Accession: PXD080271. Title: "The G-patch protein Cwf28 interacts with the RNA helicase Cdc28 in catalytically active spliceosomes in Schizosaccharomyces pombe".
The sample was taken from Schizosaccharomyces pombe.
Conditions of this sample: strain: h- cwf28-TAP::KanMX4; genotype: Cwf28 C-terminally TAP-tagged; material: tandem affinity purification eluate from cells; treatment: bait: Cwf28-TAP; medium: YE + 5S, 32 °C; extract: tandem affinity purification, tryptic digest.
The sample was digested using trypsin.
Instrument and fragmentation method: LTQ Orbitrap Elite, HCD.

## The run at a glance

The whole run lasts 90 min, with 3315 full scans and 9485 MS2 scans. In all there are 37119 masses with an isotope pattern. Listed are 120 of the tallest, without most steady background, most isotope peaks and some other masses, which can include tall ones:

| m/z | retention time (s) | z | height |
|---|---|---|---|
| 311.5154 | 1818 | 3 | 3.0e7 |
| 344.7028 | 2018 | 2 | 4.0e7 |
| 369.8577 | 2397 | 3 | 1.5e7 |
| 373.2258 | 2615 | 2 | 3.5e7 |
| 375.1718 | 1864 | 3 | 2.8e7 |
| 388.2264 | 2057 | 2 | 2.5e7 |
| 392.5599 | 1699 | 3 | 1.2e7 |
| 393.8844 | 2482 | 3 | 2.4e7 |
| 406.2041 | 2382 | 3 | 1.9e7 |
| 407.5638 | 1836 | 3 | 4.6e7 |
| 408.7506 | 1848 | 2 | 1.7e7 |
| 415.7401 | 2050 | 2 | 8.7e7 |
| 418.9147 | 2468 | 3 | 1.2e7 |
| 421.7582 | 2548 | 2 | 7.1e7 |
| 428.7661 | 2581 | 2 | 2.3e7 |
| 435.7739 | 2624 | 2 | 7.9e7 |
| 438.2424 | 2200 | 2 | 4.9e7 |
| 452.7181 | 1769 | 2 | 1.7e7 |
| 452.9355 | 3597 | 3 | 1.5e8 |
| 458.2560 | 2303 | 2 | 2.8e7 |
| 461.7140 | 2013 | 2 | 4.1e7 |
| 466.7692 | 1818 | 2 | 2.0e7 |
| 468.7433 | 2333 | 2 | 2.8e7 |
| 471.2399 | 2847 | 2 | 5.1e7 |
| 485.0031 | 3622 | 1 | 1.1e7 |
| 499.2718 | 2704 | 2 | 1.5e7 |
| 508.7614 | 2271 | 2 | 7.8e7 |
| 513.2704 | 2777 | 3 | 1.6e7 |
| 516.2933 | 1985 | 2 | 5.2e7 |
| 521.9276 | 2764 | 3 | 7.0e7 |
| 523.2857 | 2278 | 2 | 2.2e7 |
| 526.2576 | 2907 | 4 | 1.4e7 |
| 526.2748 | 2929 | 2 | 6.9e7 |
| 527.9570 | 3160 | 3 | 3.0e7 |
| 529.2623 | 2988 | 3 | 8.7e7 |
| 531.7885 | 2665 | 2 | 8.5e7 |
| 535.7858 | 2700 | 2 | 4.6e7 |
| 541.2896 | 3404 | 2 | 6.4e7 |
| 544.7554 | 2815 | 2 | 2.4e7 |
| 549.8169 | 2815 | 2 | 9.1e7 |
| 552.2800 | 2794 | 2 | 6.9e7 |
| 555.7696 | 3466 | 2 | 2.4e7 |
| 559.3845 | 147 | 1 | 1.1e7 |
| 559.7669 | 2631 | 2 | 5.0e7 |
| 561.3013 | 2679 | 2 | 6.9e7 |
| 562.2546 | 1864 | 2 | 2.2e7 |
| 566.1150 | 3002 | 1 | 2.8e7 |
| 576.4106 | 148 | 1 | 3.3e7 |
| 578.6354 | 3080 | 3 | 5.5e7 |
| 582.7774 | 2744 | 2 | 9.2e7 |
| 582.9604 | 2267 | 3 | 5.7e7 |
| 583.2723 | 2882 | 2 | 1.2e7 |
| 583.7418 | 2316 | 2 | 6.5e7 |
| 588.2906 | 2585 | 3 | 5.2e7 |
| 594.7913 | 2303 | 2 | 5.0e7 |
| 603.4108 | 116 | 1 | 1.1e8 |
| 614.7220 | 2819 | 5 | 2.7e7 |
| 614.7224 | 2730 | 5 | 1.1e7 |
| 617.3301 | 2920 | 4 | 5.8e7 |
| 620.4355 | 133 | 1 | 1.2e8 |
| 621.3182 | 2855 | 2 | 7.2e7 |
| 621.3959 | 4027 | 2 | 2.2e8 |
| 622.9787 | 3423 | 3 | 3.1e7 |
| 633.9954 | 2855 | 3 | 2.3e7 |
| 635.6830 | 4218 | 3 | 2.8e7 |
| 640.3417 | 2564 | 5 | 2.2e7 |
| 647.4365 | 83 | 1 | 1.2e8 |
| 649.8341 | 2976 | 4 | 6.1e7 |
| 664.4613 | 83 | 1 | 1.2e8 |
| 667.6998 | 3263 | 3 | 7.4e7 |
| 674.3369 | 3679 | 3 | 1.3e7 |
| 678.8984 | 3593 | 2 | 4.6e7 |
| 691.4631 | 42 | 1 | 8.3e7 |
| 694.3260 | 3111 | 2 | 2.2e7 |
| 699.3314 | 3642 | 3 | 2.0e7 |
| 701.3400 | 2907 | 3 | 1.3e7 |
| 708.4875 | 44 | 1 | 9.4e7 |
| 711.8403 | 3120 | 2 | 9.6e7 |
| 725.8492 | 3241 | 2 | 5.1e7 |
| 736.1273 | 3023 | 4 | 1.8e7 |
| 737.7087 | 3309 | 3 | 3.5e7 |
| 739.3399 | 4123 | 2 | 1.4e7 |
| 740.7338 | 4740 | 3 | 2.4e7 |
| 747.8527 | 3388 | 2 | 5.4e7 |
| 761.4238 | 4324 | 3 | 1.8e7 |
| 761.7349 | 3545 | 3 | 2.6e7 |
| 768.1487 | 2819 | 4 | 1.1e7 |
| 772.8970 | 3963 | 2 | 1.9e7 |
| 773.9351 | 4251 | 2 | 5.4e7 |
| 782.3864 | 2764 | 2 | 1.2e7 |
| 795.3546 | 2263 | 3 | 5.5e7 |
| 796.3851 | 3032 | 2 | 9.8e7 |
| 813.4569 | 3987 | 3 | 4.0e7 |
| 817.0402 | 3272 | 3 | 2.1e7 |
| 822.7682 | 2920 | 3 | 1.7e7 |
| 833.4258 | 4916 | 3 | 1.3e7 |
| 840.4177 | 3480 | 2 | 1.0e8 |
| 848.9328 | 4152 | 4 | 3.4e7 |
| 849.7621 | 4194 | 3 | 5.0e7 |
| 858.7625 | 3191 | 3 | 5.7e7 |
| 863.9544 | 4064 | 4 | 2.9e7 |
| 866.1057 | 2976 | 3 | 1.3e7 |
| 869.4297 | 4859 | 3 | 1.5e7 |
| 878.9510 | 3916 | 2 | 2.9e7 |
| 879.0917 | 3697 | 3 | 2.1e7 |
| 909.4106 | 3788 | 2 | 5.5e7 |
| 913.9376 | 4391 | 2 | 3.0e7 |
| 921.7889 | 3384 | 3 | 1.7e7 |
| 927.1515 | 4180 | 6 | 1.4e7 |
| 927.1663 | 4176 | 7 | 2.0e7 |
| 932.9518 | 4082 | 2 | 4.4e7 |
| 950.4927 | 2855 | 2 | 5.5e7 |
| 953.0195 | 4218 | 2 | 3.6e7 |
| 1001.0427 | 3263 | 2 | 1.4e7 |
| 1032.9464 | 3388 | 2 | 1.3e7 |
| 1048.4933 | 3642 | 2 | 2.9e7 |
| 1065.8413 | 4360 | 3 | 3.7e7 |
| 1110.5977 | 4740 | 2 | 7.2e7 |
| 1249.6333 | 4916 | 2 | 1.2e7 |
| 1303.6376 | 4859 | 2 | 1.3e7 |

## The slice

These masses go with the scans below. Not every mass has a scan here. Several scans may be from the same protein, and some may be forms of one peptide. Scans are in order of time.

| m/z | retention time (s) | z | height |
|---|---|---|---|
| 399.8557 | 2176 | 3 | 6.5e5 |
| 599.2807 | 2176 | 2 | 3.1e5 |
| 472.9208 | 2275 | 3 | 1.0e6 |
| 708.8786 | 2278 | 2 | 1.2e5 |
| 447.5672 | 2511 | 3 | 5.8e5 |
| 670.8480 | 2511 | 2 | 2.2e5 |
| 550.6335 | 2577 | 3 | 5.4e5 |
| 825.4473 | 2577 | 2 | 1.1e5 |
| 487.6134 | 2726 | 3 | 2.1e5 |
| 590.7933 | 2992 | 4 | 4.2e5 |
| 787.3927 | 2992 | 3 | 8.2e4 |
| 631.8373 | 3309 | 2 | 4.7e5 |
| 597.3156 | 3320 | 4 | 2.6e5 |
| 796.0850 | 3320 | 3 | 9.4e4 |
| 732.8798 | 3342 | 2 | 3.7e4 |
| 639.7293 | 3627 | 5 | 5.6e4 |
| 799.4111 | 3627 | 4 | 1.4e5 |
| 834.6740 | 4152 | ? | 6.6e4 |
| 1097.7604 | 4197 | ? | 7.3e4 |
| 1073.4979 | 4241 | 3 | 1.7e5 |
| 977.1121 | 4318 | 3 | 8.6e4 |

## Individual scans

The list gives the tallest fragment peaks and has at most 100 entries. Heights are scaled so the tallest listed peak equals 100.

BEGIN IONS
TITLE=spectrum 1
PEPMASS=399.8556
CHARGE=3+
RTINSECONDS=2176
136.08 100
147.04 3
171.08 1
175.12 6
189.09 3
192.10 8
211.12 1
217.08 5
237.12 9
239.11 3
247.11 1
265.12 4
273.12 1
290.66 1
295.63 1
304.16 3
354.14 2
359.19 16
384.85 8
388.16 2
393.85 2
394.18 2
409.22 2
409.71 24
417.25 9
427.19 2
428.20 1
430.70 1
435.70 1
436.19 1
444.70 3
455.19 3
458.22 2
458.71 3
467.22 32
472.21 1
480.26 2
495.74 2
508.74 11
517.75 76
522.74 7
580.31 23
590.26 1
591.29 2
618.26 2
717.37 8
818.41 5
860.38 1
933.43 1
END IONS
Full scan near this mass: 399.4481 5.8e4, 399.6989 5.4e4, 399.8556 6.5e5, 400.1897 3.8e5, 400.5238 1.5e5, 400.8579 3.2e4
Top hit: YTDTHYLER, 99%
Ions assigned:
175.12  y1
304.16  y2
417.25  y3
580.31  y4
290.66  y4 2+
717.37  y5
359.19  y5 2+
818.41  y6
409.71  y6 2+
933.43  y7
467.22  y7 2+
517.75  y8 2+
265.12  b2
458.22  y7-H2O 2+
458.71  y7-NH3 2+
508.74  y8-H2O 2+
247.11  b2-H2O
237.12  a2
393.85  parent-H2O 3+
394.18  parent-NH3 3+
189.09  internal TD-CO
211.12  internal TH-CO
217.08  internal TD
239.11  internal TH
354.14  internal DTH
455.19  internal TDTH
136.08  imm Y

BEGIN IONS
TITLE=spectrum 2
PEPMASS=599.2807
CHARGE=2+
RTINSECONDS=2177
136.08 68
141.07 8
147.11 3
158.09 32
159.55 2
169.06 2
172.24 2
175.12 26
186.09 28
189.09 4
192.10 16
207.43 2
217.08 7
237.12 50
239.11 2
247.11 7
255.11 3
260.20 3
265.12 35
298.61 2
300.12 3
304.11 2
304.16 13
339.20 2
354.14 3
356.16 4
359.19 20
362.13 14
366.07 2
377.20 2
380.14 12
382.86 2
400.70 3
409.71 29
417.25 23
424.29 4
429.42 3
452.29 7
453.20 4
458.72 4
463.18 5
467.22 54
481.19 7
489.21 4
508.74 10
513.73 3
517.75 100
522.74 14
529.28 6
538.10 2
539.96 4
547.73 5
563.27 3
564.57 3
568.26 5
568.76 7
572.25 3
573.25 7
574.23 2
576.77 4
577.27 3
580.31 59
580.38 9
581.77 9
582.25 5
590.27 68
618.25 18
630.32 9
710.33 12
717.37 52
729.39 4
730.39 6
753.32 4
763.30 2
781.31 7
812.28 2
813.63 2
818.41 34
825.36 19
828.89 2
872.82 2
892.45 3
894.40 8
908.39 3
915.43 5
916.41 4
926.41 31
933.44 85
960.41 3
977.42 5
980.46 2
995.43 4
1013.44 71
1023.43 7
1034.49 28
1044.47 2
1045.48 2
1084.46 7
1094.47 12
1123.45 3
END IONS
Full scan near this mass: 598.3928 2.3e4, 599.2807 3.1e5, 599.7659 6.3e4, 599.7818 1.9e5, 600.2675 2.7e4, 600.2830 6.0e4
The same neutral mass as scan 1, in a different charge state and at about the same time. Shared peaks include that scan's y4, y5, y5 2+, y6, y6 2+, y7, y7 2+ and y8 2+.
Top hit: YTDTHYLER, 99%
Ions assigned:
175.12  y1
304.16  y2
417.25  y3
580.31  y4
717.37  y5
359.19  y5 2+
818.41  y6
409.71  y6 2+
933.44  y7
467.22  y7 2+
1034.49  y8
517.75  y8 2+
265.12  b2
380.14  b3
481.19  b4
618.25  b5
781.31  b6
894.40  b7
1023.43  b8
158.09  y1-NH3
400.70  y6-H2O 2+
915.43  y7-H2O
916.41  y7-NH3
508.74  y8-H2O 2+
247.11  b2-H2O
362.13  b3-H2O
463.18  b4-H2O
763.30  b6-H2O
237.12  a2
453.20  a4
753.32  a6
590.27  parent-H2O 2+
189.09  internal TD-CO
217.08  internal TD
239.11  internal TH
354.14  internal DTH
136.08  imm Y
Probable co-eluting peptide: NASTDFDATEK (2+), giving y1 147.11, b2 186.09, y3 377.20, y5 563.27, y6 710.33, y7 825.36, y8 926.41, y9 1013.44

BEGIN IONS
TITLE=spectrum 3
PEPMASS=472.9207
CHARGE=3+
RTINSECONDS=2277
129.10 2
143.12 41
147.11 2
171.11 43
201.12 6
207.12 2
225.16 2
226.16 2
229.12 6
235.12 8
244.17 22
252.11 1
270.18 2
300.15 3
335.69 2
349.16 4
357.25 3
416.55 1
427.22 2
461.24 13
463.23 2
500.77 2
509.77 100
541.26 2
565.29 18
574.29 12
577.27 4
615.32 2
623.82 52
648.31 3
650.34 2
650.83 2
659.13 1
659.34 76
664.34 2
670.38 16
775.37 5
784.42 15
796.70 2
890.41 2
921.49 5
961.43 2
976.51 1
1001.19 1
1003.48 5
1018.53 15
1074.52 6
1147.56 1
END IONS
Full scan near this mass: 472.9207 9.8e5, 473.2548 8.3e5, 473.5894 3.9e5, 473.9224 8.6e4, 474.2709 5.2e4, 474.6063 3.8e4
Top hit: VAVEPHNPSELPK, 99%
Ions assigned:
147.11  y1
244.17  y2
357.25  y3
670.38  y6
335.69  y6 2+
784.42  y7
921.49  y8
461.24  y8 2+
1018.53  y9
509.77  y9 2+
574.29  y10 2+
623.82  y11 2+
659.34  y12 2+
171.11  b2
270.18  b3
129.10  y1-H2O
226.16  y2-H2O
500.77  y9-H2O 2+
565.29  y10-H2O 2+
650.34  y12-H2O 2+
650.83  y12-NH3 2+
143.12  a2
201.12  internal VE-CO
207.12  internal PH-CO
229.12  internal VE
235.12  internal PH
252.11  internal HN
300.15  internal AVE
427.22  internal PSEL
463.23  internal VEPH

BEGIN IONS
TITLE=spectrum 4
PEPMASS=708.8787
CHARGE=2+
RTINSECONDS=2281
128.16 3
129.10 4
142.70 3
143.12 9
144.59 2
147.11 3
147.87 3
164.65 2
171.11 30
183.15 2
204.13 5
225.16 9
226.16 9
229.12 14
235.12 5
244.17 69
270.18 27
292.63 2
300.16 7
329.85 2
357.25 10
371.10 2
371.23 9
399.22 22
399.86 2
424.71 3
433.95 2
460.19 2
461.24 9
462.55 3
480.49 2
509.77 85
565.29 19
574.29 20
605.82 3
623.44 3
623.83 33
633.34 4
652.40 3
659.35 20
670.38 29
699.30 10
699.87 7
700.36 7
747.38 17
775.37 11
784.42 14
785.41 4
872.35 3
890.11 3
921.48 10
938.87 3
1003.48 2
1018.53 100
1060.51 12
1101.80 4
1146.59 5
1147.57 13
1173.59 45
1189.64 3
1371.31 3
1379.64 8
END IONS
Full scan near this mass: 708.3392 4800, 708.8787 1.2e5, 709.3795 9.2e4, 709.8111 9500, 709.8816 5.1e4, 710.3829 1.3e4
Same neutral mass as scan 3, at another charge and at about the same time. Shared peaks include that scan's y7, y8, y8 2+, y9, y9 2+, y10 2+, y11 2+ and y12 2+.
Top hit: VAVEPHNPSELPK, 99%
Ions assigned:
147.11  y1
244.17  y2
357.25  y3
670.38  y6
784.42  y7
921.48  y8
461.24  y8 2+
1018.53  y9
509.77  y9 2+
1147.57  y10
574.29  y10 2+
623.83  y11 2+
659.35  y12 2+
171.11  b2
270.18  b3
399.22  b4
633.34  b6
747.38  b7
1060.51  b10
1173.59  b11
129.10  y1-H2O
226.16  y2-H2O
565.29  y10-H2O 2+
143.12  a2
371.23  a4
699.87  parent-H2O 2+
700.36  parent-NH3 2+
229.12  internal VE
235.12  internal PH
300.16  internal AVE

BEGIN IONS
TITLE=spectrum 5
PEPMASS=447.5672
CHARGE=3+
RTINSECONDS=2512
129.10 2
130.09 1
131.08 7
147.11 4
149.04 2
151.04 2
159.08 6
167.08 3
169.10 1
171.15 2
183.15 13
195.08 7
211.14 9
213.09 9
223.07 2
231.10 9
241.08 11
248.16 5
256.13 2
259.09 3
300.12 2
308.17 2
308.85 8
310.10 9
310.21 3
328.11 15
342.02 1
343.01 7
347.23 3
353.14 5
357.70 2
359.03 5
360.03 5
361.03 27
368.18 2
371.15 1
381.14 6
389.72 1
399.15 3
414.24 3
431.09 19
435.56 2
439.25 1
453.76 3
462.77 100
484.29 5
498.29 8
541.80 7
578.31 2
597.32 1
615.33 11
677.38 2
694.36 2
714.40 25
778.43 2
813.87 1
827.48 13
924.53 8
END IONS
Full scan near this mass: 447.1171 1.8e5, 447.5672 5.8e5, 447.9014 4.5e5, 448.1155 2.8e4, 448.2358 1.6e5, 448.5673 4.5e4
Top hit: EESAPLVMHVTK, 99%
Ions assigned:
147.11  y1
248.16  y2
347.23  y3
484.29  y4
615.33  y5
308.17  y5 2+
714.40  y6
357.70  y6 2+
827.48  y7
414.24  y7 2+
924.53  y8
462.77  y8 2+
498.29  y9 2+
541.80  y10 2+
259.09  b2
129.10  y1-H2O
130.09  y1-NH3
597.32  y5-H2O
453.76  y8-H2O 2+
241.08  b2-H2O
328.11  b3-H2O
399.15  b4-H2O
231.10  a2
131.08  internal SA-CO
159.08  internal SA
169.10  internal AP
183.15  internal PL-CO
211.14  internal PL
256.13  internal SAP
310.21  internal PLV
368.18  internal VMH
578.31  internal PLVMH
677.38  internal PLVMHV

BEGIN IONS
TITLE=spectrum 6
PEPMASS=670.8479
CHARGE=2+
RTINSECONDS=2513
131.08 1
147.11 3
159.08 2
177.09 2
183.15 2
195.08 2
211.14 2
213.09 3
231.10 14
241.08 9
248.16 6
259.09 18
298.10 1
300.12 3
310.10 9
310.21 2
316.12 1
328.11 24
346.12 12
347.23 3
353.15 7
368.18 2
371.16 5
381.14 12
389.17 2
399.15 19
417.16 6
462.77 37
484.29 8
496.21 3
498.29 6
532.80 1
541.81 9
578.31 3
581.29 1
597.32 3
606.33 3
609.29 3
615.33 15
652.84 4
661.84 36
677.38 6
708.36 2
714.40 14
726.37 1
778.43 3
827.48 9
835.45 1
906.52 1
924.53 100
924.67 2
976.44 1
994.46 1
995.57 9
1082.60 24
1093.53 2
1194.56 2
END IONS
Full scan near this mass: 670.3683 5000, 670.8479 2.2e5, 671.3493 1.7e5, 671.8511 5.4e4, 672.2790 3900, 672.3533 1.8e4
Same neutral mass as scan 5, in a different charge state and at about the same time. Recurring here: scan 5's y4, y5, y6, y7, y8, y8 2+, y9 2+ and y10 2+.
Top hit: EESAPLVMHVTK, 99%
Ions assigned:
147.11  y1
248.16  y2
347.23  y3
484.29  y4
615.33  y5
714.40  y6
827.48  y7
924.53  y8
462.77  y8 2+
995.57  y9
498.29  y9 2+
1082.60  y10
541.81  y10 2+
606.33  y11 2+
259.09  b2
346.12  b3
417.16  b4
726.37  b7
994.46  b9
1093.53  b10
597.32  y5-H2O
906.52  y8-H2O
532.80  y10-H2O 2+
241.08  b2-H2O
328.11  b3-H2O
399.15  b4-H2O
496.21  b5-H2O
609.29  b6-H2O
708.36  b7-H2O
231.10  a2
389.17  a4
661.84  parent-H2O 2+
131.08  internal SA-CO
159.08  internal SA
183.15  internal PL-CO
211.14  internal PL
310.21  internal PLV
368.18  internal VMH
578.31  internal PLVMH
677.38  internal PLVMHV

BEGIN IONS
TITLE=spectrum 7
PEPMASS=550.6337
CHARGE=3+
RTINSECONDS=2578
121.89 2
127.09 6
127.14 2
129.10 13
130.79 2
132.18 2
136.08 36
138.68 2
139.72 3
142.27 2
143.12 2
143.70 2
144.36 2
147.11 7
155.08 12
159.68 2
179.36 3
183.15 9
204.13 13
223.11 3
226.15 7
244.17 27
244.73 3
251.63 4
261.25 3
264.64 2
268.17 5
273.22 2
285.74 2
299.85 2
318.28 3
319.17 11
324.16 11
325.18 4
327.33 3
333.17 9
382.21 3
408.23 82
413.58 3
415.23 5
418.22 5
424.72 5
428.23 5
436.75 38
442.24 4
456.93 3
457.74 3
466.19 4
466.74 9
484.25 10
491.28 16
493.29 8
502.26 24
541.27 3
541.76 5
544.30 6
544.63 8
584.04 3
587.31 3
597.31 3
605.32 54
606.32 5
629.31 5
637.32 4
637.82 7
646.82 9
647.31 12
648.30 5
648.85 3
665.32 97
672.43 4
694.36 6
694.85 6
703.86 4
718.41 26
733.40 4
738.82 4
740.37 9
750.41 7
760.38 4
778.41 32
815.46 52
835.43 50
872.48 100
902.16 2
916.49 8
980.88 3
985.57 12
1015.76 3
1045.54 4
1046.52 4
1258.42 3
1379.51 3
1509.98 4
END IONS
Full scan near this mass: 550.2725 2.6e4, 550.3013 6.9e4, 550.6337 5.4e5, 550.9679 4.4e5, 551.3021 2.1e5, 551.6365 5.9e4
Top hit: KASQSYIGPINSSIGK, 99%
Ions assigned:
147.11  y1
204.13  y2
491.28  y5
605.32  y6
718.41  y7
815.46  y8
408.23  y8 2+
872.48  y9
436.75  y9 2+
985.57  y10
493.29  y10 2+
415.23  b4
502.26  b5
251.63  b5 2+
665.32  b6
333.17  b6 2+
778.41  b7
835.43  b8
418.22  b8 2+
466.74  b9 2+
129.10  y1-H2O
428.23  y9-NH3 2+
484.25  b5-H2O
647.31  b6-H2O
648.30  b6-NH3
324.16  b6-H2O 2+
457.74  b9-H2O 2+
750.41  a7
544.63  parent-H2O 3+
127.09  internal GP-CO
155.08  internal GP
268.17  internal IGP
325.18  internal PIN
136.08  imm Y

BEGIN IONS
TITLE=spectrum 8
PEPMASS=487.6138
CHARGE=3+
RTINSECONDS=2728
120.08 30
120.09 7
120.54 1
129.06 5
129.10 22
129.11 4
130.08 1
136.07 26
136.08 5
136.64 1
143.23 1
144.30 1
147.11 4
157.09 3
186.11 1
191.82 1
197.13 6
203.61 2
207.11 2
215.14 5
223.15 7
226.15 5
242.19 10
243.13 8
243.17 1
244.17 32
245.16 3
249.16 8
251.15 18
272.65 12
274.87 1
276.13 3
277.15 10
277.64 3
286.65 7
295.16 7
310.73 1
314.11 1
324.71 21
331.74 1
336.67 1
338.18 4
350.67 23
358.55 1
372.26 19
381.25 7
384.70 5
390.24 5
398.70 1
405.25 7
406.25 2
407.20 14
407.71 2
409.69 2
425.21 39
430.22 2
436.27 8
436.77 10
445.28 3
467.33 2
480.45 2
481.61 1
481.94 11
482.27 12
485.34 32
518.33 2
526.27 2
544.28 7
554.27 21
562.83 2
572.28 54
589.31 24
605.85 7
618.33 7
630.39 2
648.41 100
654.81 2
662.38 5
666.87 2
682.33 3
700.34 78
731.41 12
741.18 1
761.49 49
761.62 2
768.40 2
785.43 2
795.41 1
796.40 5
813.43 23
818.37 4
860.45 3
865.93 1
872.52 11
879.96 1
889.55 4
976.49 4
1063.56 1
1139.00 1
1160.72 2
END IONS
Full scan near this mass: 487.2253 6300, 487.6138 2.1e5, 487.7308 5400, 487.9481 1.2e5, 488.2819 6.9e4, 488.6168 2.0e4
Top hit: HLSSFQIYLKPK, 99%
Ions assigned:
244.17  y2
372.26  y3
485.34  y4
648.41  y5
324.71  y5 2+
761.49  y6
381.25  y6 2+
889.55  y7
445.28  y7 2+
605.85  y10 2+
662.38  y11 2+
251.15  b2
338.18  b3
425.21  b4
572.28  b5
286.65  b5 2+
700.34  b6
350.67  b6 2+
813.43  b7
976.49  b8
130.08  y1-NH3
226.15  y2-H2O
467.33  y4-H2O
872.52  y7-NH3
436.77  y7-NH3 2+
407.20  b4-H2O
554.27  b5-H2O
277.64  b5-H2O 2+
682.33  b6-H2O
795.41  b7-H2O
796.40  b7-NH3
398.70  b7-NH3 2+
544.28  a5
785.43  a7
481.61  parent-H2O 3+
481.94  parent-NH3 3+
242.19  internal LK
249.16  internal IY-CO
277.15  internal IY
390.24  internal IYL
405.25  internal YLK
518.33  internal IYLK
482.27  parent-NH3 3+ M+1

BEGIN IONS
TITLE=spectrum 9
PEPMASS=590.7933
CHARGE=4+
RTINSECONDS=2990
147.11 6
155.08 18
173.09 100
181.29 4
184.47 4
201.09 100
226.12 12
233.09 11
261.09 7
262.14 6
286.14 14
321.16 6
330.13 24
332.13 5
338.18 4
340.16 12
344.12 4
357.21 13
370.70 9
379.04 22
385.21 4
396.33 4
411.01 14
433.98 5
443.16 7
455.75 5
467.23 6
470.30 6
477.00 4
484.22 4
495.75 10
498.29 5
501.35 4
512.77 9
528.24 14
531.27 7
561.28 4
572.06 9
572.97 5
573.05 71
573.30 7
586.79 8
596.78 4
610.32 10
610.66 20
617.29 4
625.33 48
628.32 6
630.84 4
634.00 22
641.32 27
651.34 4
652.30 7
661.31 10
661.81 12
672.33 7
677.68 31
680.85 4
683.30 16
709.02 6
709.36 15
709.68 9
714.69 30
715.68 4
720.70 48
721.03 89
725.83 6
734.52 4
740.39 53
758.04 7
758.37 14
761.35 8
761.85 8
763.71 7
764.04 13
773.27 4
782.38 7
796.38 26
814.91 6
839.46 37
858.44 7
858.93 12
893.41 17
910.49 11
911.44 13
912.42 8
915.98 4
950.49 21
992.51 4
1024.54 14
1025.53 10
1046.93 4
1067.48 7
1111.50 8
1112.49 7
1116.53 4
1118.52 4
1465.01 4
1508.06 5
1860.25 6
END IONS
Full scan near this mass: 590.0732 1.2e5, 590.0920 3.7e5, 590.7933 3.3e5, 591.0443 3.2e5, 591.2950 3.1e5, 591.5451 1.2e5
Top hit: AEEMALSHLEPQNAVVLHEDK, 99%
Ions assigned:
147.11  y1
262.14  y2
528.24  y4
641.32  y5
321.16  y5 2+
740.39  y6
370.70  y6 2+
839.46  y7
910.49  y8
455.75  y8 2+
1024.54  y9
512.77  y9 2+
625.33  y11 2+
814.91  y14 2+
858.44  y15 2+
610.32  y16 3+
950.49  y17 2+
634.00  y17 3+
677.68  y18 3+
720.70  y19 3+
763.71  y20 3+
201.09  b2
330.13  b3
1111.50  b10
725.83  b13 2+
761.35  b14 2+
680.85  y12-H2O 2+
443.16  b4-H2O
173.09  a2
226.12  internal PQ
233.09  internal EM-CO
261.09  internal EM
332.13  internal EMA
338.18  internal LSH
340.16  internal PQN
467.23  internal SHLE
610.66  y16 3+ M+1
721.03  y19 3+ M+1
761.85  b14 2+ M+1
764.04  y20 3+ M+1

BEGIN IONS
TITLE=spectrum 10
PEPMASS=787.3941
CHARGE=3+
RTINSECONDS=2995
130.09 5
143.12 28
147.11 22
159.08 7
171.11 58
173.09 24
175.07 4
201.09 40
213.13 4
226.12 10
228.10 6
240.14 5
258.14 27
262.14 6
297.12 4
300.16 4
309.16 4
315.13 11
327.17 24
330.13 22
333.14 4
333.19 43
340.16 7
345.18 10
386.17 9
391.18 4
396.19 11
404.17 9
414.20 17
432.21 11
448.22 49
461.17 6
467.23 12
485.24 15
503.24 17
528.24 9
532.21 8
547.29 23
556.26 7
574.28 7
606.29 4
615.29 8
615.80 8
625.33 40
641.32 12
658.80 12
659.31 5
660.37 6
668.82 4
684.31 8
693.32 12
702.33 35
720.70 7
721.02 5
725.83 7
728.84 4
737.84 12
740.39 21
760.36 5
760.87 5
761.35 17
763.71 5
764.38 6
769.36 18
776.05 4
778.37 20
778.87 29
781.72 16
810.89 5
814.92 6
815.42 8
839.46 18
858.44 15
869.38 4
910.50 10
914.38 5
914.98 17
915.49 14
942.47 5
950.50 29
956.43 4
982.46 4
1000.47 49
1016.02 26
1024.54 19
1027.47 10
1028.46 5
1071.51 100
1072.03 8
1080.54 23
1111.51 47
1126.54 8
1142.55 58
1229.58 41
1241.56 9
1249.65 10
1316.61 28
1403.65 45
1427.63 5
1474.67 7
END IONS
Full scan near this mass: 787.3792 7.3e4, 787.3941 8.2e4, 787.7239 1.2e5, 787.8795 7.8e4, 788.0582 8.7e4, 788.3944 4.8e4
Same neutral mass as scan 9, at another charge and at about the same time. Shared peaks include that scan's y8, y9, y11 2+, y14 2+, y15 2+, y17 2+, y19 3+ and y20 3+.
Top hit: AEEMALSHLEPQNAVVLHEDK, 90%
Ions assigned:
147.11  y1
262.14  y2
391.18  y3
528.24  y4
641.32  y5
740.39  y6
839.46  y7
910.50  y8
1024.54  y9
1249.65  y11
625.33  y11 2+
814.92  y14 2+
858.44  y15 2+
914.98  y16 2+
950.50  y17 2+
1016.02  y18 2+
1080.54  y19 2+
720.70  y19 3+
763.71  y20 3+
201.09  b2
330.13  b3
461.17  b4
532.21  b5
869.38  b8
982.46  b9
1111.51  b10
556.26  b10 2+
668.82  b12 2+
725.83  b13 2+
761.35  b14 2+
810.89  b15 2+
130.09  y1-NH3
1072.03  y19-NH3 2+
173.09  a2
781.72  parent-NH3 3+
340.16  internal PQN
467.23  internal SHLE
815.42  y14 2+ M+1

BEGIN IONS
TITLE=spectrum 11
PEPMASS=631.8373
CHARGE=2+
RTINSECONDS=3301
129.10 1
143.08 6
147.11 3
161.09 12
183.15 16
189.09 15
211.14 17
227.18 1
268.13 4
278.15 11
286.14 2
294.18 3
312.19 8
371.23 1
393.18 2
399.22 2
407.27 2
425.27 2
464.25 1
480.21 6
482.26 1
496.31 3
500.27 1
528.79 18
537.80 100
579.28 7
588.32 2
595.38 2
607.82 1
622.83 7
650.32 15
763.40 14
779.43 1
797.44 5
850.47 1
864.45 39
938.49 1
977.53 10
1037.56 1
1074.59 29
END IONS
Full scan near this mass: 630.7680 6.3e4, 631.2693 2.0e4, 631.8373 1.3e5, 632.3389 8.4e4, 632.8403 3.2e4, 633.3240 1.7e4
Top hit: STPLTLAVSDMK, 99%
Ions assigned:
147.11  y1
278.15  y2
393.18  y3
480.21  y4
579.28  y5
650.32  y6
763.40  y7
864.45  y8
977.53  y9
1074.59  y10
537.80  y10 2+
588.32  y11 2+
189.09  b2
286.14  b3
399.22  b4
500.27  b5
129.10  y1-H2O
528.79  y10-H2O 2+
268.13  b3-H2O
482.26  b5-H2O
161.09  a2
371.23  a4
622.83  parent-H2O 2+
183.15  internal PL-CO
211.14  internal PL
294.18  internal TPL-H2O
312.19  internal TPL
425.27  internal PLTL
496.31  internal PLTLA

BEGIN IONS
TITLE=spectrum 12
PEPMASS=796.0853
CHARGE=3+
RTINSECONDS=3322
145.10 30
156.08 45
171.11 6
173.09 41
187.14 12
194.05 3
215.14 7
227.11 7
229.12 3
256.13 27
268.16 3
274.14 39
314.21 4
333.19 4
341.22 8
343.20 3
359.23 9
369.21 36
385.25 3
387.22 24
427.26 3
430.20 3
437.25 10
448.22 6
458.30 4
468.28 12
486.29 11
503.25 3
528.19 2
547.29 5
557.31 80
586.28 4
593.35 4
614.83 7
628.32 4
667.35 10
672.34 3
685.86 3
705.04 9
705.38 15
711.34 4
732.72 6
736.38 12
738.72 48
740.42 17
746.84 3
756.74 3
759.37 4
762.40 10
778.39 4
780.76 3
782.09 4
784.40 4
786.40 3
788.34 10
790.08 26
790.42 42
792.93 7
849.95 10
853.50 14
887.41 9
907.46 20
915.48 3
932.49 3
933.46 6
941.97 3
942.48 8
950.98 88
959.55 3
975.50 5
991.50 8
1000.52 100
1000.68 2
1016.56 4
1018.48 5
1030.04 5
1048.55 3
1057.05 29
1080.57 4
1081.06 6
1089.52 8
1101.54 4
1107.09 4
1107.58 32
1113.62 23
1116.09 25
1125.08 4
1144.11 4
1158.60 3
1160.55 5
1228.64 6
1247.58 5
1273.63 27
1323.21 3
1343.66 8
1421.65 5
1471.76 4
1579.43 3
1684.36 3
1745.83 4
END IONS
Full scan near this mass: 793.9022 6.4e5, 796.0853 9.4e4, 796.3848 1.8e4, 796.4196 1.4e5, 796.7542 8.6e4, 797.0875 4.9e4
Top hit: TATIVSDNLKDDPYIFRPIAH, 99%
Ions assigned:
156.08  y1
227.11  y2
437.25  y4
593.35  y5
740.42  y6
853.50  y7
427.26  y7 2+
1016.56  y8
1113.62  y9
557.31  y9 2+
1228.64  y10
614.83  y10 2+
672.34  y11 2+
1471.76  y12
736.38  y12 2+
792.93  y13 2+
849.95  y14 2+
907.46  y15 2+
950.98  y16 2+
1000.52  y17 2+
1057.05  y18 2+
705.04  y18 3+
1107.58  y19 2+
738.72  y19 3+
762.40  y20 3+
173.09  b2
274.14  b3
387.22  b4
486.29  b5
915.48  b9
1158.60  b11
1273.63  b12
975.50  b17 2+
1080.57  b19 2+
1116.09  b20 2+
941.97  y16-H2O 2+
991.50  y17-H2O 2+
1048.55  y18-NH3 2+
256.13  b3-H2O
369.21  b4-H2O
468.28  b5-H2O
628.32  b12-H2O 2+
1107.09  b20-H2O 2+
145.10  a2
359.23  a4
458.30  a5
790.08  parent-H2O 3+
790.42  parent-NH3 3+
187.14  internal TI-CO
215.14  internal TI
314.21  internal TIV
385.25  internal ATIV
430.20  internal SDNL
705.38  y18 3+ M+1

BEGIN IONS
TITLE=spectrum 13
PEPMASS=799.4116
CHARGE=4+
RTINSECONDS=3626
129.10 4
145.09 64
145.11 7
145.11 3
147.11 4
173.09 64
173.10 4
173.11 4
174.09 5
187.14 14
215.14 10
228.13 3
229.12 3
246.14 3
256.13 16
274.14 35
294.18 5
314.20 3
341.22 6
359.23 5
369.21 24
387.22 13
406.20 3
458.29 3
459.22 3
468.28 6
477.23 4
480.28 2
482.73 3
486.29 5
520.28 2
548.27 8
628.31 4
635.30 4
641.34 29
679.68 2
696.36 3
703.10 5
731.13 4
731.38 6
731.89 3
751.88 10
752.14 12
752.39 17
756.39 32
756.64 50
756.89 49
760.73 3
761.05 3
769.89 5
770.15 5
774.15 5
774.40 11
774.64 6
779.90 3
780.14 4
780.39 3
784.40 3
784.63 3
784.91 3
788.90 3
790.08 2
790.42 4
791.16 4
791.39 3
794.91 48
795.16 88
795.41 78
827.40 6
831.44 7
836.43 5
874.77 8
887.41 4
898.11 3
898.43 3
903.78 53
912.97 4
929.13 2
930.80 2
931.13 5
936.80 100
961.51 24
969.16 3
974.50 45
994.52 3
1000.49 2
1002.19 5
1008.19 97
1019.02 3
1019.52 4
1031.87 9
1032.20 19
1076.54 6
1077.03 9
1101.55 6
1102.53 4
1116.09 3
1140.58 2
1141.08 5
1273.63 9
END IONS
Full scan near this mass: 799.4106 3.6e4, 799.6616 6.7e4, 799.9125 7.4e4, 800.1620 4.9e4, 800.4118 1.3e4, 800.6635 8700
Against scan 12, this peptide measures about 808.38 Da heavier. Recurring here: scan 12's b2, b3, b4, b5, b12 and b20 2+. Shifted by that mass, divided by the ion's charge: scan 12's y7 2+ to 831.44 (y14 2+ here), y9 2+ to 961.51 (y16 2+ here), y10 2+ to 1019.02 (y17 2+ here), y11 2+ to 1076.54 (y18 2+ here), y12 2+ to 1140.58 (y19 2+ here).
Top hit: TATIVSDNLKDDPYIFRPIAHMSESVFK, 99%
Ions assigned:
147.11  y1
294.18  y2
480.28  y4
696.36  y6
827.40  y7
482.73  y8 2+
831.44  y14 2+
912.97  y15 2+
961.51  y16 2+
641.34  y16 3+
1019.02  y17 2+
679.68  y17 3+
1076.54  y18 2+
1140.58  y19 2+
760.73  y19 3+
836.43  y21 3+
874.77  y22 3+
903.78  y23 3+
936.80  y24 3+
974.50  y25 3+
731.13  y25 4+
1008.19  y26 3+
756.39  y26 4+
1031.87  y27 3+
774.15  y27 4+
173.09  b2
274.14  b3
387.22  b4
486.29  b5
1273.63  b12
1116.09  b20 2+
790.08  b21 3+
256.13  b3-H2O
369.21  b4-H2O
468.28  b5-H2O
784.40  b8-H2O
628.31  b12-H2O 2+
145.09  a2
246.14  a3
359.23  a4
458.29  a5
794.91  parent-H2O 4+
795.16  parent-NH3 4+
187.14  internal TI-CO
215.14  internal TI
731.38  y25 4+ M+1
756.64  y26 4+ M+1
756.89  y26 4+ M+2
774.40  y27 4+ M+1
774.64  y27 4+ M+2
790.42  b21 3+ M+1
795.41  parent-NH3 4+ M+1
1019.52  y17 2+ M+1
1032.20  y27 3+ M+1
1077.03  y18 2+ M+1
1141.08  y19 2+ M+1

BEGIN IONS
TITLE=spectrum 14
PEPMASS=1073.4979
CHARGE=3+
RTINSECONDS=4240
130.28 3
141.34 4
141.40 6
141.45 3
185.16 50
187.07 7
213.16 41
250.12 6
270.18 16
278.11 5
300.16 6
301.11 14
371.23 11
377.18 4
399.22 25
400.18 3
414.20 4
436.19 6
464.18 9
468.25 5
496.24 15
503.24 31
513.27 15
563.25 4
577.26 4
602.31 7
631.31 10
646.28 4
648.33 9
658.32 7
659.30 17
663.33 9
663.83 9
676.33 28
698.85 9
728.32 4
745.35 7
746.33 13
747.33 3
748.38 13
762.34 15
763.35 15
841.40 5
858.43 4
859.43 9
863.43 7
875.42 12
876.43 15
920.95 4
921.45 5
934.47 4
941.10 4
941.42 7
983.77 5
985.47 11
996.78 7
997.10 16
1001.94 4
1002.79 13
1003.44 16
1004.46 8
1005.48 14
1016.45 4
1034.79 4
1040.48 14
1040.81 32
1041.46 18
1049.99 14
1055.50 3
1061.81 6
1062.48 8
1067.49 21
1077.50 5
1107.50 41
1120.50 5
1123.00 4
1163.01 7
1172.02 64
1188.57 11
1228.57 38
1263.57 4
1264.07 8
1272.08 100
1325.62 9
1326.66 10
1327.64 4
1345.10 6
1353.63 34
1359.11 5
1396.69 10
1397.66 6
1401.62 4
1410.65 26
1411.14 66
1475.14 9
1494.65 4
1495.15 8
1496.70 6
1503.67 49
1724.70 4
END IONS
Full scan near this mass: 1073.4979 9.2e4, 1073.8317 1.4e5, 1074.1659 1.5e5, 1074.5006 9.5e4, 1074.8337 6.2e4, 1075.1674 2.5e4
Top hit: VLGENYSLEDEEDMVVAHIAEIC[+57.0215]VPC[+57.0215]AR, 99%
Ions assigned:
503.24  y4
602.31  y5
762.34  y6
875.42  y7
1004.46  y8
1188.57  y10
663.33  y11 2+
1396.69  y12
698.85  y12 2+
748.38  y13 2+
863.43  y15 2+
920.95  y16 2+
985.47  y17 2+
1049.99  y18 2+
1107.50  y19 2+
1172.02  y20 2+
1228.57  y21 2+
1272.08  y22 2+
1353.63  y23 2+
1410.65  y24 2+
1475.14  y25 2+
1503.67  y26 2+
1002.79  y26 3+
1040.48  y27 3+
213.16  b2
270.18  b3
399.22  b4
513.27  b5
676.33  b6
763.35  b7
876.43  b8
1005.48  b9
1120.50  b10
1041.46  y18-NH3 2+
1163.01  y20-H2O 2+
1263.57  y22-NH3 2+
1345.10  y23-NH3 2+
1401.62  y24-H2O 2+
1494.65  y26-H2O 2+
1495.15  y26-NH3 2+
496.24  b5-NH3
658.32  b6-H2O
659.30  b6-NH3
745.35  b7-H2O
746.33  b7-NH3
858.43  b8-H2O
859.43  b8-NH3
185.16  a2
371.23  a4
648.33  a6
1067.49  parent-H2O 3+
187.07  internal GE
250.12  internal NY-CO
278.11  internal NY
300.16  internal LGE
301.11  internal GEN
414.20  internal LGEN
464.18  internal GENY
663.83  y11 2+ M+1
921.45  y16 2+ M+1
1040.81  y27 3+ M+1
1264.07  y22-NH3 2+ M+1
1411.14  y24 2+ M+1

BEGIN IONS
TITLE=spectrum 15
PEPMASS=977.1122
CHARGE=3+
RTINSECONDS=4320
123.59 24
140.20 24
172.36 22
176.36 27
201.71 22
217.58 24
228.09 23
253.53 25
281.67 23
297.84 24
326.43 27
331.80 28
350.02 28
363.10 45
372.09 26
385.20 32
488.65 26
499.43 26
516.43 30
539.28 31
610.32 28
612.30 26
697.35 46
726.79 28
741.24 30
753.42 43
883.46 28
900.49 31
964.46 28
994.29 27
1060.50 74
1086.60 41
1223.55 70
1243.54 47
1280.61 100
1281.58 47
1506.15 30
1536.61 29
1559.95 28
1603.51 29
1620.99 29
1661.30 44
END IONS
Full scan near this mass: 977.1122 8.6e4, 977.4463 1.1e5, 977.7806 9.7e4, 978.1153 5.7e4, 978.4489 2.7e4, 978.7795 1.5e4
Top hit: VSPELGNVC[+57.0215]FASC[+57.0215]DLGYC[+57.0215]FTLSSFAK, 90%
Ions assigned:
539.28  y5
753.42  y7
900.49  y8
1060.50  y9
1223.55  y10
612.30  y10 2+
1280.61  y11
697.35  b7
883.46  y8-NH3
363.10  internal SC[+57.0215]D

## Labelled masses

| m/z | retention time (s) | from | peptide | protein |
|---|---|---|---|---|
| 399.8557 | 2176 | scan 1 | YTDTHYLER | cwf10 |
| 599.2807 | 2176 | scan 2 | YTDTHYLER | cwf10 |
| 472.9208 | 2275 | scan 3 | VAVEPHNPSELPK | cwf10 |
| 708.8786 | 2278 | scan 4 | VAVEPHNPSELPK | cwf10 |
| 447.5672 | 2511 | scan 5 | EESAPLVMHVTK | cwf10 |
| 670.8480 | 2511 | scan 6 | EESAPLVMHVTK | cwf10 |
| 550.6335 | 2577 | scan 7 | KASQSYIGPINSSIGK | cwf10 |
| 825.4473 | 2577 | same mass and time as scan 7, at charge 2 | KASQSYIGPINSSIGK | cwf10 |
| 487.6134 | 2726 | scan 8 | HLSSFQIYLKPK | cwf10 |
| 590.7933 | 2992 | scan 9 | AEEMALSHLEPQNAVVLHEDK | cwf10 |
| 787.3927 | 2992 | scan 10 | AEEMALSHLEPQNAVVLHEDK | cwf10 |
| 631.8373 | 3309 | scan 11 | STPLTLAVSDMK | cwf10 |
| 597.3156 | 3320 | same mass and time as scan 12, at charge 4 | TATIVSDNLKDDPYIFRPIAH | cwf10 |
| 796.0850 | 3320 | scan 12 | TATIVSDNLKDDPYIFRPIAH | cwf10 |
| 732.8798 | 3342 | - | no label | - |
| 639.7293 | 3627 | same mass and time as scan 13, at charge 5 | TATIVSDNLKDDPYIFRPIAHMSESVFK | cwf10 |
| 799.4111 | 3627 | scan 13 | TATIVSDNLKDDPYIFRPIAHMSESVFK | cwf10 |
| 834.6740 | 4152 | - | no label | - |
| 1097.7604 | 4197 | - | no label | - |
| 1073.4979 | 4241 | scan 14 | VLGENYSLEDEEDMVVAHIAEIC[+57.0215]VPC[+57.0215]AR | cwf10 |
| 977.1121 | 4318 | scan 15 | VSPELGNVC[+57.0215]FASC[+57.0215]DLGYC[+57.0215]FTLSSFAK | cwf10 |

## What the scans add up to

- Scans 1, 2, 3, 4, 5, 6, 7, 8, 9, 10, 11, 12, 13, 14 and 15: 11 peptides of Pre-mRNA-splicing factor cwf10 (cwf10, O94316). These scans cover residues 55-75, 179-187, 195-206, 312-337, 407-418, 460-475, 483-494, 523-550 and 576-616 of its 984 residues.